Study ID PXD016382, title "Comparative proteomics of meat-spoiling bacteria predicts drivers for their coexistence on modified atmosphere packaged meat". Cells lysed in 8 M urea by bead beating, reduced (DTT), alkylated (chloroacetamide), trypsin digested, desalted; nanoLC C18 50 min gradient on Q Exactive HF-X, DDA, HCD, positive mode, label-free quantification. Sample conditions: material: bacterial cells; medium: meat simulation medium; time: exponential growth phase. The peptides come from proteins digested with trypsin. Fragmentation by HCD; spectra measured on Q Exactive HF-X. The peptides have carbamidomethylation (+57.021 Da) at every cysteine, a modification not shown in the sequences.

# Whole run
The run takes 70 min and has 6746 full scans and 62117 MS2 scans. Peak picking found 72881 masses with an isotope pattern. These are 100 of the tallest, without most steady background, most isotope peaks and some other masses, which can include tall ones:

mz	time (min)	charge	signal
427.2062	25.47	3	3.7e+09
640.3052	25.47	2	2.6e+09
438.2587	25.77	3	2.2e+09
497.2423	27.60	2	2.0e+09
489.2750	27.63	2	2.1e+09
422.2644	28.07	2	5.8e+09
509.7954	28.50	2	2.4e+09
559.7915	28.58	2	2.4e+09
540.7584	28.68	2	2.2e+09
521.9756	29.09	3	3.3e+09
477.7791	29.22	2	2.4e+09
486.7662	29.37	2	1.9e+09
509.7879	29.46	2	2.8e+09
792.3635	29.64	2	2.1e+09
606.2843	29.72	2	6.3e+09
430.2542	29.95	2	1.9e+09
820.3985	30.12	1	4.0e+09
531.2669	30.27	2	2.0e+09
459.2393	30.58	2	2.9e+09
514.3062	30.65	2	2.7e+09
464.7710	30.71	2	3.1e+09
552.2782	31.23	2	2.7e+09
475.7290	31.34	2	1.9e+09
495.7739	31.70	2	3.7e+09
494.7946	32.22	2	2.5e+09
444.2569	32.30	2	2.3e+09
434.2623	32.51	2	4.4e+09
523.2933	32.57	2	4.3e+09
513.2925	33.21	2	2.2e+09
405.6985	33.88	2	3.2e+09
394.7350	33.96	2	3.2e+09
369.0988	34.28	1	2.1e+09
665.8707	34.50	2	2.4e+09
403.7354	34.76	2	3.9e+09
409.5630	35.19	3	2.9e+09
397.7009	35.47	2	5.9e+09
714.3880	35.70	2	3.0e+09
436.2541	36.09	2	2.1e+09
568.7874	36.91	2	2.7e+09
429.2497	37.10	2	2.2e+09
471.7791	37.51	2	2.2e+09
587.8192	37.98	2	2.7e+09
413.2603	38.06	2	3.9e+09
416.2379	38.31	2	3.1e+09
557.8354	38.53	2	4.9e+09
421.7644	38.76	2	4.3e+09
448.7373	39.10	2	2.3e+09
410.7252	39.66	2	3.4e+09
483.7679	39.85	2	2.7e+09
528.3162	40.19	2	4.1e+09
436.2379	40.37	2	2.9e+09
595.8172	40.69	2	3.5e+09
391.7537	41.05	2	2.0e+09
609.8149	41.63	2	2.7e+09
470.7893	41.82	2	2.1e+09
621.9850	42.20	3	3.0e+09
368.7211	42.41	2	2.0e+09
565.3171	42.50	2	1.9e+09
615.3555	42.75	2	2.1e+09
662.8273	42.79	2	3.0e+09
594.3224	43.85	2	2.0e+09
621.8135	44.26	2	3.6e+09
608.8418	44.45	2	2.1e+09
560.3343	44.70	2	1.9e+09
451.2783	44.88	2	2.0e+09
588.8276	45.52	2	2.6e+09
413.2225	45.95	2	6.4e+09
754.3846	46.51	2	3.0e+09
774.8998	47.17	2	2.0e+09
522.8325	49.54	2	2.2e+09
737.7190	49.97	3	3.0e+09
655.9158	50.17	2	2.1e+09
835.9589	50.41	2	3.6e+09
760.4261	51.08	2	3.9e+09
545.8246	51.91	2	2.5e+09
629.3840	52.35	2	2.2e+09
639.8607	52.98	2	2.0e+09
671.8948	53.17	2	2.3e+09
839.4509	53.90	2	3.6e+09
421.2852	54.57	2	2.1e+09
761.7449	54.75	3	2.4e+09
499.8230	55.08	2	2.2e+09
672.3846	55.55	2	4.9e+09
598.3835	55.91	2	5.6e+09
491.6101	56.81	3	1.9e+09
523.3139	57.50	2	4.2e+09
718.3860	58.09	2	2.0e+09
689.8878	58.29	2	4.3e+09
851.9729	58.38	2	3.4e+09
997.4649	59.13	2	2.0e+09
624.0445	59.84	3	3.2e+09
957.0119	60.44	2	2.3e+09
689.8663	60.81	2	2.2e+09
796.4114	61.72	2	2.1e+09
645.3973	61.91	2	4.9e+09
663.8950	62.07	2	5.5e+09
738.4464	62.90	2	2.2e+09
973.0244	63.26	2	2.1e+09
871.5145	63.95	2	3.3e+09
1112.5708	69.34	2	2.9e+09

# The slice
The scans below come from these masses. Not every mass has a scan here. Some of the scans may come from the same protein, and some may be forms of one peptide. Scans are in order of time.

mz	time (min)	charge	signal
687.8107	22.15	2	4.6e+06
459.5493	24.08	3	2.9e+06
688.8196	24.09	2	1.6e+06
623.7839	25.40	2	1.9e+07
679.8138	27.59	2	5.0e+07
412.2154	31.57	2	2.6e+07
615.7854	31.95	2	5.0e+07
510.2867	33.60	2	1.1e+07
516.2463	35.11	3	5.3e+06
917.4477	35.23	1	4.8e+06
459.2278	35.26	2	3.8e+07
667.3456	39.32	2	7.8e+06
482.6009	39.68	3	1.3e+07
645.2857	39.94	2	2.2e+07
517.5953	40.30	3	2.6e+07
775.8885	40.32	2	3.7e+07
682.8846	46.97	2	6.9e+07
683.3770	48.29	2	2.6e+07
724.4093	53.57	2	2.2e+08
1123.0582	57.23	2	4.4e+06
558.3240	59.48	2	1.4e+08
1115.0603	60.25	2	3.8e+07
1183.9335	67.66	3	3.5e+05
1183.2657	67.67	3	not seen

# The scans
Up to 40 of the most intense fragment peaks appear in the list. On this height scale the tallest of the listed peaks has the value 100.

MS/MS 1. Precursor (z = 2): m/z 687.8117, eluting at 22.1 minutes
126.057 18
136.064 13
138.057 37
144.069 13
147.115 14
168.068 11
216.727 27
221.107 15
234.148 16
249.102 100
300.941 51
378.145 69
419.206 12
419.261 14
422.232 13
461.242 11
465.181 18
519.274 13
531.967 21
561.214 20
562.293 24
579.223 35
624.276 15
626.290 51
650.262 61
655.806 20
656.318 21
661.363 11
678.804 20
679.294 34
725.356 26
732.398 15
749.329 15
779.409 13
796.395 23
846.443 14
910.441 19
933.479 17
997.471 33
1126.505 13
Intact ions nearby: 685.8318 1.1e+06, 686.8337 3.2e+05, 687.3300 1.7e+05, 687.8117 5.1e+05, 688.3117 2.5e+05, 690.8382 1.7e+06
Best hit: [Gln->pyro-Glu]-QHESNAVGM[Oxidation]STSK (very strong, 99%)
What each peak is: 147.115 y1; 221.107 a2; 234.148 y2; 249.102 b2; 378.145 b3; 422.232 y4; 465.181 b4; 561.214 b5-H2O; 562.293 y6-CH4SO; 579.223 b5; 626.290 y6; 650.262 b6; 655.806 prec-CH4SO^2+; 661.363 y7-CH4SO; 678.804 prec-H2O^2+; 679.294 prec-NH3^2+; 725.356 y7; 732.398 y8-CH4SO; 749.329 b7; 796.395 y8; 846.443 y9-CH4SO; 910.441 y9; 933.479 y10-CH4SO; 997.471 y10; 1126.505 y11

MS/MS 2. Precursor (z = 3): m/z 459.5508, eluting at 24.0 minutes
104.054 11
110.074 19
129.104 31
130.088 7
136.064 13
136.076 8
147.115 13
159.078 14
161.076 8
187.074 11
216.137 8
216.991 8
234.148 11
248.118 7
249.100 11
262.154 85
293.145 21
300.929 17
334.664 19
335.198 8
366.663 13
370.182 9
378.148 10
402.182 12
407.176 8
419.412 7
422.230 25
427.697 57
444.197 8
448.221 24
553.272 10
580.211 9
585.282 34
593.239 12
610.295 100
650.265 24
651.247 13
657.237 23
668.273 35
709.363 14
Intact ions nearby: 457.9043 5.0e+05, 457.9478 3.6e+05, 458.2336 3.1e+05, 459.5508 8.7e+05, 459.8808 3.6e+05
Compared with scan 1, the neutral mass is about 2.02 Da heavier. Recurring here: scan 1's y1, y2 and y4.
Best hit: QHESN[Deamidated]AVGMSTSK (strong, 90%)
What each peak is: 104.054 imm M; 110.074 imm H; 129.104 y1-H2O; 130.088 y1-NH3; 147.115 y1; 159.078 internal-N[Deamidated]A-CO; 187.074 internal-N[Deamidated]A; 216.137 y2-H2O; 234.148 y2; 248.118 b2-H2O; 249.100 b2-NH3; 335.198 y3; 378.148 b3-NH3; 422.230 y4; 448.221 y9^2+; 553.272 y5; 580.211 b5-NH3; 610.295 y6; 650.265 b6-H2O; 651.247 b6-NH3; 668.273 b6; 709.363 y7

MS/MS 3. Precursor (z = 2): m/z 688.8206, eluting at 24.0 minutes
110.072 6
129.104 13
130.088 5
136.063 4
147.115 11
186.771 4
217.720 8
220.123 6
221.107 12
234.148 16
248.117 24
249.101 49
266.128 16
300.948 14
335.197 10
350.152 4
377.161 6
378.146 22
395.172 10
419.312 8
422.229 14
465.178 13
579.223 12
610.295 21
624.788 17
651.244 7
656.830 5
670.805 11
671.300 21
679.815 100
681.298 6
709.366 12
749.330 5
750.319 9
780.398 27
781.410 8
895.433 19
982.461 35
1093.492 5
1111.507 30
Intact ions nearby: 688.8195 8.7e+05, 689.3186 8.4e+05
The same neutral mass as scan 2, in a different charge state and at about the same time. Shared peaks include scan 2's y1, y2, y3, y4, y6 and y7.
Best hit: QHESN[Deamidated]AVGMSTSK (very strong, 98%)
What each peak is: 110.072 imm H; 129.104 y1-H2O; 130.088 y1-NH3; 147.115 y1; 234.148 y2; 248.117 b2-H2O; 249.101 b2-NH3; 266.128 b2; 335.197 y3; 377.161 b3-H2O; 378.146 b3-NH3; 395.172 b3; 422.229 y4; 465.178 b4-NH3; 579.223 b5-H2O; 610.295 y6; 624.788 y12^2+; 651.244 b6-NH3; 679.815 prec-H2O^2+; 709.366 y7; 749.330 b7-H2O; 750.319 b7-NH3; 780.398 y8; 895.433 y9; 982.461 y10; 1093.492 y11-H2O; 1111.507 y11

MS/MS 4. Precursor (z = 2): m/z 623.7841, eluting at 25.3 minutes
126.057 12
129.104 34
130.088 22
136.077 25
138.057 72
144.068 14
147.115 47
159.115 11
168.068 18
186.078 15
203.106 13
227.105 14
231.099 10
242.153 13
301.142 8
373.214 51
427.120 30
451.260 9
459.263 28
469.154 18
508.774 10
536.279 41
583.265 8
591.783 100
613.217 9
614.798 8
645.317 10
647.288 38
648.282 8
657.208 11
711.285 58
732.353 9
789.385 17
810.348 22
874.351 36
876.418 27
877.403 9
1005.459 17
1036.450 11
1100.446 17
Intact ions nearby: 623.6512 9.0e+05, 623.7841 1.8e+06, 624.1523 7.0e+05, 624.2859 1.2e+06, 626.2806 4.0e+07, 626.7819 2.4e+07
Best hit: RYEM[Oxidation]DYPEK (strong, 90%)
What each peak is: 129.104 y1-H2O; 130.088 y1-NH3; 136.077 imm Y; 147.115 y1; 373.214 y3; 536.279 y4; 591.783 prec-CH4SO^2+; 647.288 b5-CH4SO; 711.285 b5; 810.348 b6-CH4SO; 874.351 b6; 1036.450 b8-CH4SO; 1100.446 b8

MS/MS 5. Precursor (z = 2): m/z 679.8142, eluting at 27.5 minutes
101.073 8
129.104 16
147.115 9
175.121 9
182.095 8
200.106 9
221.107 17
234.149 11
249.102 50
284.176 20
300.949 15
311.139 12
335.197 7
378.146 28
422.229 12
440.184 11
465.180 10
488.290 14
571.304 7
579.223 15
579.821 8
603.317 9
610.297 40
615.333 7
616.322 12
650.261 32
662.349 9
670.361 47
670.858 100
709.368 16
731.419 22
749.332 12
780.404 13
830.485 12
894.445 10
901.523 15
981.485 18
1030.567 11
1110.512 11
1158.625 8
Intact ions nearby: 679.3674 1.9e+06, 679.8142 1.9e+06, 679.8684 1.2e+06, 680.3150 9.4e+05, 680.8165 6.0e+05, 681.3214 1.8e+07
Relative to scan 1, this peptide measures about 15.99 Da lighter. The peaks in common include that scan's b3, b4, b5, b6, b7, y1, y2 and y4. Moved by the same mass: scan 1's y6 to 610.297, y7 to 709.368, y8 to 780.404, y9 to 894.445, y10 to 981.485.
Best hit: [Gln->pyro-Glu]-QHESNAVGMSTSK (very strong, 99%)
What each peak is: 101.073 imm Q; 129.104 y1-H2O; 147.115 y1; 221.107 a2; 234.149 y2; 249.102 b2; 335.197 y3; 378.146 b3; 422.229 y4; 465.180 b4; 579.223 b5; 610.297 y6; 650.261 b6; 709.368 y7; 749.332 b7; 780.404 y8; 894.445 y9; 981.485 y10; 1110.512 y11
Looks chimeric with: QAQEAVKDEAIR (2+, m/z 679.37): 175.121 y1; 200.106 b2; 488.290 y4; 603.317 y5; 731.419 y6; 830.485 y7; 901.523 y8; 1030.567 y9; 1158.625 y10

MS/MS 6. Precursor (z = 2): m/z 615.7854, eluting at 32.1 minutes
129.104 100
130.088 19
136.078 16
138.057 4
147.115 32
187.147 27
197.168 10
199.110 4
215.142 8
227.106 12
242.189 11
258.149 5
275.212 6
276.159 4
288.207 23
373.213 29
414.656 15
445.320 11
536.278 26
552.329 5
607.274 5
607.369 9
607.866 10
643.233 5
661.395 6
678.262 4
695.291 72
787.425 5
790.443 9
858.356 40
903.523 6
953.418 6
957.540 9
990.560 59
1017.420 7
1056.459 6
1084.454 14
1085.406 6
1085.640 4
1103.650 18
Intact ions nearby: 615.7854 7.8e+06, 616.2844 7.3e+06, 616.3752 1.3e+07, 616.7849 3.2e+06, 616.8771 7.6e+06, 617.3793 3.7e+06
Relative to scan 4, the neutral mass is about 16.00 Da lighter. The peaks in common include scan 4's y1, y3 and y4. Shifted by that mass: scan 4's b5 to 695.291, b6 to 858.356, b8 to 1084.454.
Best hit: RYEMDYPEK (very strong, 99%)
What each peak is: 129.104 y1-H2O; 130.088 y1-NH3; 136.078 imm Y; 147.115 y1; 199.110 internal-PE-CO; 227.106 internal-PE; 258.149 y2-H2O; 276.159 y2; 373.213 y3; 536.278 y4; 607.274 prec-NH3^2+; 678.262 b5-NH3; 695.291 b5; 858.356 b6; 1056.459 a8; 1084.454 b8
Looks chimeric with: KISIETDGLKK (2+, m/z 616.38): 242.189 b2; 275.212 y2; 445.320 y4; 661.395 y6; 787.425 b7; 790.443 y7; 903.523 y8; 957.540 b9; 990.560 y9; 1085.640 b10; 1103.650 y10

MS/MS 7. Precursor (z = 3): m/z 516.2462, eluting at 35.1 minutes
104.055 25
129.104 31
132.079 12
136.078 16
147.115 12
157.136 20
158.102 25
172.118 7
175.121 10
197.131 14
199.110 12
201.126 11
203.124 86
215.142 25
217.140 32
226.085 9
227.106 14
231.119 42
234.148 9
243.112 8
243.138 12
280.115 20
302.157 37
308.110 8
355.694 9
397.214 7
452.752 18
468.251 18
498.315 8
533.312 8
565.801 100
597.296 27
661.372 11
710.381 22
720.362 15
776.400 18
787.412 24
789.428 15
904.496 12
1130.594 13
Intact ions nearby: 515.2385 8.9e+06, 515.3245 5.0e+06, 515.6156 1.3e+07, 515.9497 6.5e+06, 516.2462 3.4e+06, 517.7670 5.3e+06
Best hit: CFYNQLDSDKQK with an M+1 precursor (weak, 45%)
What each peak is: 136.078 imm Y; 147.115 y1; 280.115 a2; 308.110 b2; 720.362 y6

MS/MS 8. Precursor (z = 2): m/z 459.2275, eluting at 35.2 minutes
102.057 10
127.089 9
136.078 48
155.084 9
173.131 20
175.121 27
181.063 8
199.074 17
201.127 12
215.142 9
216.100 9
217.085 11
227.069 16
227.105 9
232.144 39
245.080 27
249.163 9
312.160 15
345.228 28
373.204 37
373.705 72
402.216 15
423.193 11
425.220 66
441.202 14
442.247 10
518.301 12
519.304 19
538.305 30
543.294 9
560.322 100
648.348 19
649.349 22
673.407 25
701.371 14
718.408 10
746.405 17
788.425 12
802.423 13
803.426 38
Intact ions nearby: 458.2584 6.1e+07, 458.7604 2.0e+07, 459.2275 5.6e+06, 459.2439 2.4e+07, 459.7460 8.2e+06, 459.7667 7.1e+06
Best hit: ESYISYR (very strong, 98%)
What each peak is: 102.057 a1; 136.078 imm Y; 175.121 y1; 199.074 b2-H2O; 217.085 b2; 425.220 y3; 538.305 y4; 701.371 y5

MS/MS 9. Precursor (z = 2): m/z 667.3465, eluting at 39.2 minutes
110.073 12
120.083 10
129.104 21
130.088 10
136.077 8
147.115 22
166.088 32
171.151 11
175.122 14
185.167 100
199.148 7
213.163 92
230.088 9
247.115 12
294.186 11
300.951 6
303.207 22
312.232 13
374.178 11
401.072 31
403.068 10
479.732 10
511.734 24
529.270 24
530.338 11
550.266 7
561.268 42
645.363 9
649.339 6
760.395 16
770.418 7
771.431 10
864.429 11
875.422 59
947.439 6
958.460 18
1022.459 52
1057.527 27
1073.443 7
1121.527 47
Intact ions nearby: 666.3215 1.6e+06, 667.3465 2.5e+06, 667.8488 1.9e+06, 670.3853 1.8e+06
Best hit: IVVM[Oxidation]DDDNIGVK (very strong, 99%)
What each peak is: 129.104 y1-H2O; 130.088 y1-NH3; 147.115 y1; 171.151 internal-VV-CO; 185.167 a2; 199.148 internal-VV; 213.163 b2; 247.115 internal-VM[Oxidation]; 303.207 y3; 312.232 b3; 479.732 y9-CH4SO^2+; 511.734 y9^2+; 529.270 y10-CH4SO^2+; 530.338 y5; 561.268 y10^2+; 645.363 y6; 760.395 y7; 875.422 y8; 958.460 y9-CH4SO; 1022.459 y9; 1057.527 y10-CH4SO; 1121.527 y10

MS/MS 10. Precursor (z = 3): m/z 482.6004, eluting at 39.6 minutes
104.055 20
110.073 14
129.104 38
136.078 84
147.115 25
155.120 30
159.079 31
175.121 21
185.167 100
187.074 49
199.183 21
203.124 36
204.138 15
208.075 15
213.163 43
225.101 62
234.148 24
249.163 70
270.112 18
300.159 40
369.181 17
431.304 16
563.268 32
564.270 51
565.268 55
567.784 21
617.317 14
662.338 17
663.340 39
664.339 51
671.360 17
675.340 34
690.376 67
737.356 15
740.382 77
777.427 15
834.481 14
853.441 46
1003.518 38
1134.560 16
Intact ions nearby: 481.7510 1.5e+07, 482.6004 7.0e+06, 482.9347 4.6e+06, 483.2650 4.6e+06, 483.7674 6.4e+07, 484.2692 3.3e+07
Relative to scan 9, the neutral mass is about 112.10 Da heavier. Recurring here: that scan's b2 and y1. Moved by the same mass, divided by the ion's charge: scan 9's y9 to 1134.560 (y10 here), y9^2+ to 567.784 (y10^2+ here), y10^2+ to 617.317 (y11^2+ here).
Best hit: IVVMDDDNIGVKK (strong, 90%)
What each peak is: 104.055 imm M; 129.104 y1-H2O; 147.115 y1; 185.167 a2; 213.163 b2; 431.304 y4; 567.784 y10^2+; 617.317 y11^2+; 1003.518 y9; 1134.560 y10

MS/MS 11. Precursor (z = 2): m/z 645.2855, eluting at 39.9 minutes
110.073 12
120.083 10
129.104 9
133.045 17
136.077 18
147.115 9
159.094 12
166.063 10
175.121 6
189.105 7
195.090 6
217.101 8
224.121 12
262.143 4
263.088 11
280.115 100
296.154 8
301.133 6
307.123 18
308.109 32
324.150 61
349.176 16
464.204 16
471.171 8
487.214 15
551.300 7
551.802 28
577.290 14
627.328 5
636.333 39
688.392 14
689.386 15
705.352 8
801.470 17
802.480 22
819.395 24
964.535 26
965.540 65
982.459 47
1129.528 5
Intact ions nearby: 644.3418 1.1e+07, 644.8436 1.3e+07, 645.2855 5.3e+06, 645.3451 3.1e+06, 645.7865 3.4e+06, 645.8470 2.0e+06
Best hit: CFYNQLDSDK (very strong, 99%)
What each peak is: 120.083 imm F; 129.104 y1-H2O; 133.045 a1; 136.077 imm Y; 147.115 y1; 262.143 y2; 280.115 a2; 308.109 b2; 349.176 y3; 464.204 y4; 471.171 b3; 577.290 y5; 705.352 y6; 819.395 y7; 982.459 y8; 1129.528 y9

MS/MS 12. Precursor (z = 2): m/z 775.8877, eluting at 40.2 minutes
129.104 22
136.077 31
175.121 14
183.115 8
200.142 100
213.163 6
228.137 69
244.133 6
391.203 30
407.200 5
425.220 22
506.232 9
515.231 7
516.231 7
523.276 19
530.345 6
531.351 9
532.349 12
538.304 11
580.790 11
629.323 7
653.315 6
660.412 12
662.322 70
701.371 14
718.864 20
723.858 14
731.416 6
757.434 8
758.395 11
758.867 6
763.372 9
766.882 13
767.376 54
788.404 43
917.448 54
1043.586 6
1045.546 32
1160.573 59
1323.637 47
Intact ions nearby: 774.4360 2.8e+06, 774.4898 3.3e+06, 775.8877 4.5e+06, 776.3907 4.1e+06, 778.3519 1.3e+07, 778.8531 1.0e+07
Against scan 8, this peptide measures about 633.32 Da heavier. Recurring here: scan 8's y1, y3, y4 and y5.
Best hit: NLYDKESYISYR (very strong, 99%)
What each peak is: 136.077 imm Y; 175.121 y1; 200.142 a2; 228.137 b2; 244.133 internal-DK; 391.203 b3; 407.200 internal-YDK; 425.220 y3; 506.232 b4; 523.276 y8^2+; 538.304 y4; 580.790 y9^2+; 653.315 y10-H2O^2+; 662.322 y10^2+; 701.371 y5; 718.864 y11^2+; 763.372 b6; 766.882 prec-H2O^2+; 767.376 prec-NH3^2+; 788.404 y6; 917.448 y7; 1045.546 y8; 1160.573 y9; 1323.637 y10

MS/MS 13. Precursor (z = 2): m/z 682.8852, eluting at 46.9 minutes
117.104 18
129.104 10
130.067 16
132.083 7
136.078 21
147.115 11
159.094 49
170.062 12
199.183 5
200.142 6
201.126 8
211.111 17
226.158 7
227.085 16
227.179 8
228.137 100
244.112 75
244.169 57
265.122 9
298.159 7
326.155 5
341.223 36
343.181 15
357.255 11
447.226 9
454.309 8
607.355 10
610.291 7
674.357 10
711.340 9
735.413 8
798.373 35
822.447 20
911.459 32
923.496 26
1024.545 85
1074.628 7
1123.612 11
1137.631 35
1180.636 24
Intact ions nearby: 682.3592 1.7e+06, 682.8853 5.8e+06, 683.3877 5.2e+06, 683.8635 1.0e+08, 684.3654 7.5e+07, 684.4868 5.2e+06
Best hit: VQILLSTYNGEK (very strong, 99%)
What each peak is: 129.104 y1-H2O; 136.078 imm Y; 147.115 y1; 199.183 internal-IL-CO; 200.142 a2; 201.126 internal-LS; 211.111 b2-NH3; 227.179 internal-IL; 228.137 b2; 265.122 internal-TY; 341.223 b3; 447.226 y4; 454.309 b4; 610.291 y5; 711.340 y6; 798.373 y7; 911.459 y8; 1024.545 y9; 1137.631 y10

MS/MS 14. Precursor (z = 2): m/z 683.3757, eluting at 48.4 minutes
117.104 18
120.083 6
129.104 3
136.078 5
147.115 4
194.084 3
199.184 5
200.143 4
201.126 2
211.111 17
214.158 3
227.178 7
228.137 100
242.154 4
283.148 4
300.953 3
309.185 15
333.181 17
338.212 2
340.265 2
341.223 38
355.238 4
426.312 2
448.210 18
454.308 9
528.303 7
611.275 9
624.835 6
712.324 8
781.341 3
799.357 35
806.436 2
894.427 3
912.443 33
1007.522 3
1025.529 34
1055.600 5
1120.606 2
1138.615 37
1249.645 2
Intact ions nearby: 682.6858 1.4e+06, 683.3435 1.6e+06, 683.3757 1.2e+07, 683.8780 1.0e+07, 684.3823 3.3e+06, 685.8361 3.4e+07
Against scan 13, this peptide measures about 0.98 Da heavier. Shared peaks include that scan's b2, b3, b4 and y1. Shifted by that mass: that scan's y4 to 448.210, y5 to 611.275, y6 to 712.324, y7 to 799.357, y8 to 912.443.
Best hit: VQILLSTYN[Deamidated]GEK (very strong, 99%)
What each peak is: 129.104 y1-H2O; 136.078 imm Y; 147.115 y1; 199.184 internal-IL-CO; 200.143 a2; 201.126 internal-LS; 211.111 b2-NH3; 214.158 internal-QI-CO; 227.178 internal-IL; 228.137 b2; 242.154 internal-QI; 333.181 y3; 340.265 internal-ILL; 341.223 b3; 355.238 internal-QIL; 426.312 a4; 448.210 y4; 454.308 b4; 611.275 y5; 624.835 y11-H2O^2+; 712.324 y6; 781.341 y7-H2O; 799.357 y7; 894.427 y8-H2O; 912.443 y8; 1007.522 y9-H2O; 1025.529 y9; 1120.606 y10-H2O; 1138.615 y10; 1249.645 y11-NH3

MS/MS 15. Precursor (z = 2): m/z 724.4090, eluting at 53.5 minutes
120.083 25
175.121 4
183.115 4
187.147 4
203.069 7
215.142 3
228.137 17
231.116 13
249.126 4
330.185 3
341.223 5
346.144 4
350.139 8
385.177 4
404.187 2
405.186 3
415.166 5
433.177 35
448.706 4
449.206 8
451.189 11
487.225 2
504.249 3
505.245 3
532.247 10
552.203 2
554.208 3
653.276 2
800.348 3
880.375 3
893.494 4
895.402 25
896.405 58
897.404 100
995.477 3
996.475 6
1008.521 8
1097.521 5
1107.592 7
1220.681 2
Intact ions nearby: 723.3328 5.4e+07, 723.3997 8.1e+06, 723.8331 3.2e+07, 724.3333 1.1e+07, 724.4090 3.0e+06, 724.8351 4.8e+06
Best hit: LNIVDSQLNYLR (strong, 90%)
What each peak is: 175.121 y1; 228.137 b2; 341.223 b3; 893.494 y7; 1008.521 y8; 1107.592 y9; 1220.681 y10

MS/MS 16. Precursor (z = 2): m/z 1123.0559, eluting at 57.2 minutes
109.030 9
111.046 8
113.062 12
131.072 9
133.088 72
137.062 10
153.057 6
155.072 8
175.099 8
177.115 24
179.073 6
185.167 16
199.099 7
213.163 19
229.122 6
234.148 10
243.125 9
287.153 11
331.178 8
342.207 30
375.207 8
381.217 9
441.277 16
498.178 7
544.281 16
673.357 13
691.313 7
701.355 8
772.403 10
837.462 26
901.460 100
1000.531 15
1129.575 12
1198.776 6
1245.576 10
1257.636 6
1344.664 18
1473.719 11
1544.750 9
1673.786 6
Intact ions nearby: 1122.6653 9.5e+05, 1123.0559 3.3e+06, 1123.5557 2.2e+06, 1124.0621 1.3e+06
Best hit: LVEVMEAESQEVPLM[Oxidation]YFSK (very strong, 99%)
What each peak is: 185.167 a2; 213.163 b2; 229.122 internal-VE; 234.148 y2; 342.207 b3; 381.217 y3; 441.277 b4; 544.281 y4; 691.313 y5; 701.355 b6; 772.403 b7; 837.462 y7-CH4SO; 901.460 y7; 1000.531 y8; 1129.575 y9; 1245.576 b11; 1257.636 y10; 1344.664 y11; 1473.719 y12; 1544.750 y13; 1673.786 y14

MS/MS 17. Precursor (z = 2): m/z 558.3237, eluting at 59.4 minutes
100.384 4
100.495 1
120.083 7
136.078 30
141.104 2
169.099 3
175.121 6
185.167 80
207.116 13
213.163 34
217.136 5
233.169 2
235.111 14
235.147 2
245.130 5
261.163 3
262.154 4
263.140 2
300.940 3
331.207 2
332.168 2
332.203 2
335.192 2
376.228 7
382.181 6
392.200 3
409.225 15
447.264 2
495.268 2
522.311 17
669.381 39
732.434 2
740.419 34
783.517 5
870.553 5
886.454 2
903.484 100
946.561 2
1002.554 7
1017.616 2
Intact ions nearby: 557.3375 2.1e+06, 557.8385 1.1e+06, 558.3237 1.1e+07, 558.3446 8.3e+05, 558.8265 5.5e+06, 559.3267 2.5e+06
Best hit: LVYAFLFSR (very strong, 99%)
What each peak is: 120.083 imm F; 136.078 imm Y; 175.121 y1; 185.167 a2; 207.116 internal-YA-CO; 213.163 b2; 233.169 internal-FL-CO; 235.111 internal-YA; 235.147 internal-VY-CO; 245.130 y2-NH3; 261.163 internal-FL; 262.154 y2; 263.140 internal-VY; 332.203 internal-AFL; 335.192 y5^2+; 376.228 b3; 382.181 internal-YAF; 392.200 y3-NH3; 409.225 y3; 447.264 b4; 495.268 internal-YAFL; 522.311 y4; 669.381 y5; 740.419 y6; 886.454 y7-NH3; 903.484 y7; 1002.554 y8

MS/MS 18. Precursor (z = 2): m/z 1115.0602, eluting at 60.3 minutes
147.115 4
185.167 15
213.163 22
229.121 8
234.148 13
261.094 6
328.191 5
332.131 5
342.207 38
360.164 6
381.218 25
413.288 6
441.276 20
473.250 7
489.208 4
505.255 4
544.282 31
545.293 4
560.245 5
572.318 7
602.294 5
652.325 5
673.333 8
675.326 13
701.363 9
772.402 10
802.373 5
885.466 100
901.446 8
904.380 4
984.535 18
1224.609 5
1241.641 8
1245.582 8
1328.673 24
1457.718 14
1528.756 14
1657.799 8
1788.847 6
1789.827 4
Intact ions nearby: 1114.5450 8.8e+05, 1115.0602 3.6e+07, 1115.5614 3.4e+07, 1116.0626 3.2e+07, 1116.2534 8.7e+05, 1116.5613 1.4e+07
Relative to scan 16, the neutral mass is about 15.99 Da lighter. Shared peaks include scan 16's b3, b4, b6, b7, b11, y2, y3 and y4. Shifted by that mass: scan 16's y5 to 675.326, y7 to 885.466, y8 to 984.535, y10 to 1241.641, y11 to 1328.673.
Best hit: LVEVMEAESQEVPLMYFSK (very strong, 99%)
What each peak is: 147.115 y1; 185.167 a2; 213.163 b2; 229.121 internal-VE; 234.148 y2; 261.094 internal-ME; 328.191 internal-VEV; 332.131 internal-MEA; 342.207 b3; 360.164 internal-EVM; 381.218 y3; 441.276 b4; 489.208 internal-EVME; 505.255 internal-PLMY; 544.282 y4; 572.318 b5; 652.325 internal-PLMYF; 675.326 y5; 701.363 b6; 772.402 b7; 885.466 y7; 901.446 b8; 984.535 y8; 1224.609 y10-NH3; 1241.641 y10; 1245.582 b11; 1328.673 y11; 1457.718 y12; 1528.756 y13; 1657.799 y14; 1788.847 y15

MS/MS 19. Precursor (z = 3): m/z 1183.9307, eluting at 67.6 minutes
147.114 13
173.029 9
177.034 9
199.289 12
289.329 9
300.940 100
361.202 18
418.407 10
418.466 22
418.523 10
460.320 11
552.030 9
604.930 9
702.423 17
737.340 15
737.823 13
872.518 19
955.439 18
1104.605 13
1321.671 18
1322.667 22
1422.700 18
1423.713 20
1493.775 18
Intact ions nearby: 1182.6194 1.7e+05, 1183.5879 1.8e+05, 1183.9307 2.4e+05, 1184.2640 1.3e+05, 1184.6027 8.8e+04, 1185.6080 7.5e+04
Best hit: QSPDPEMGIGFENALIQNIATGCTMGINQSLLK with an M+2 precursor (moderate, 70%); QSPDPEMGIGFEN[Deamidated]ALIQNIATGCTMGINQSLLK with an M+1 precursor (very weak, 10%)
What each peak is (best match): 147.114 y1; 460.320 y4; 702.423 y6; 872.518 y8; 955.439 b9; 1104.605 y10; 1321.671 y12; 1322.667 y12 M+1; 1422.700 y13; 1423.713 y13 M+1; 1493.775 y14

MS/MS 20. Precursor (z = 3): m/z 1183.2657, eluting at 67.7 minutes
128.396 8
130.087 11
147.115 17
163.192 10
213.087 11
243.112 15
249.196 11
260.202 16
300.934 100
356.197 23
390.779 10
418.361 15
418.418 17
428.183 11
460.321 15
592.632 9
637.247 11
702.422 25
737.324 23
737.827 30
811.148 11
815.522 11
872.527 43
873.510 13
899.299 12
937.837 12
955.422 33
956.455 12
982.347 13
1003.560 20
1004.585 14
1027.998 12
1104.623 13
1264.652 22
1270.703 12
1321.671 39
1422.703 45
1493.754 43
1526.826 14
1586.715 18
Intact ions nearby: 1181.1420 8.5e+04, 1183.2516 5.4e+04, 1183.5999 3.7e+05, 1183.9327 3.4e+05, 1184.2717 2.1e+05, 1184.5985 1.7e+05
Best hit: QSPDPEMGIGFENALIQNIATGCTMGINQSLLK (strong, 90%)
What each peak is: 130.087 y1-NH3; 147.115 y1; 213.087 internal-PD; 243.112 internal-QN; 260.202 y2; 356.197 internal-IQN; 428.183 b4; 460.321 y4; 637.247 b6-NH3; 702.422 y6; 872.527 y8; 955.422 b9; 1003.560 y9; 1104.623 y10; 1264.652 y11; 1321.671 y12; 1422.703 y13; 1493.754 y14; 1586.715 b15

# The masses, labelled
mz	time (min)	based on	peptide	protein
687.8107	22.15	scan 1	[Gln->pyro-Glu]-QHESNAVGM[Oxidation]STSK	Glycosyltransferase (A0A7Z8G679)
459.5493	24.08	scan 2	QHESN[Deamidated]AVGMSTSK	Glycosyltransferase (A0A7Z8G679)
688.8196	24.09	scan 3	QHESN[Deamidated]AVGMSTSK	Glycosyltransferase (A0A7Z8G679)
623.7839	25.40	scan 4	RYEM[Oxidation]DYPEK	Glycosyltransferase (A0A7Z8G679)
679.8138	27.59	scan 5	[Gln->pyro-Glu]-QHESNAVGMSTSK	Glycosyltransferase (A0A7Z8G679)
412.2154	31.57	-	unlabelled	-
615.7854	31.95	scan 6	RYEMDYPEK	Glycosyltransferase (A0A7Z8G679)
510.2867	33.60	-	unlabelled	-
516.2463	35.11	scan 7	CFYNQLDSDKQK with an M+1 precursor (only a guess)	Glycosyltransferase (A0A7Z8G679), if the peptide is right
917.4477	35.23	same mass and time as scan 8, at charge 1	ESYISYR	Glycosyltransferase (A0A7Z8G679)
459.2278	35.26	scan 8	ESYISYR	Glycosyltransferase (A0A7Z8G679)
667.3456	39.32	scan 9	IVVM[Oxidation]DDDNIGVK	Glycosyltransferase (A0A7Z8G679)
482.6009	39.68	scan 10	IVVMDDDNIGVKK	Glycosyltransferase (A0A7Z8G679)
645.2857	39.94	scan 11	CFYNQLDSDK	Glycosyltransferase (A0A7Z8G679)
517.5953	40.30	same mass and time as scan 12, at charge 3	NLYDKESYISYR	Glycosyltransferase (A0A7Z8G679)
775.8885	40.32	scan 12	NLYDKESYISYR	Glycosyltransferase (A0A7Z8G679)
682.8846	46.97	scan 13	VQILLSTYNGEK	Glycosyltransferase (A0A7Z8G679)
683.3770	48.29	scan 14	VQILLSTYN[Deamidated]GEK	Glycosyltransferase (A0A7Z8G679)
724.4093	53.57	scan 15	LNIVDSQLNYLR	Glycosyltransferase (A0A7Z8G679)
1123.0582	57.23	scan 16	LVEVMEAESQEVPLM[Oxidation]YFSK	Glycosyltransferase (A0A7Z8G679)
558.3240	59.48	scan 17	LVYAFLFSR	Glycosyltransferase (A0A7Z8G679)
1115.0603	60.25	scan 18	LVEVMEAESQEVPLMYFSK	Glycosyltransferase (A0A7Z8G679)
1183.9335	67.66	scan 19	QSPDPEMGIGFENALIQNIATGCTMGINQSLLK with an M+2 precursor (uncertain)	Glycosyltransferase (A0A7Z8G679), if the peptide is right
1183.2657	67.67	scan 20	QSPDPEMGIGFENALIQNIATGCTMGINQSLLK	Glycosyltransferase (A0A7Z8G679)

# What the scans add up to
- Scans 1, 2, 3, 4, 5, 6, 8, 9, 10, 11, 12, 13, 14, 15, 16, 17, 18 and 20: 12 peptides of Glycosyltransferase (CKN69_00195, A0A7Z8G679). These scans cover residues 4-15, 51-72, 105-168, 197-221, 251-260 and 263-271 of its 306 residues. Scans 7 and 19 may belong here too.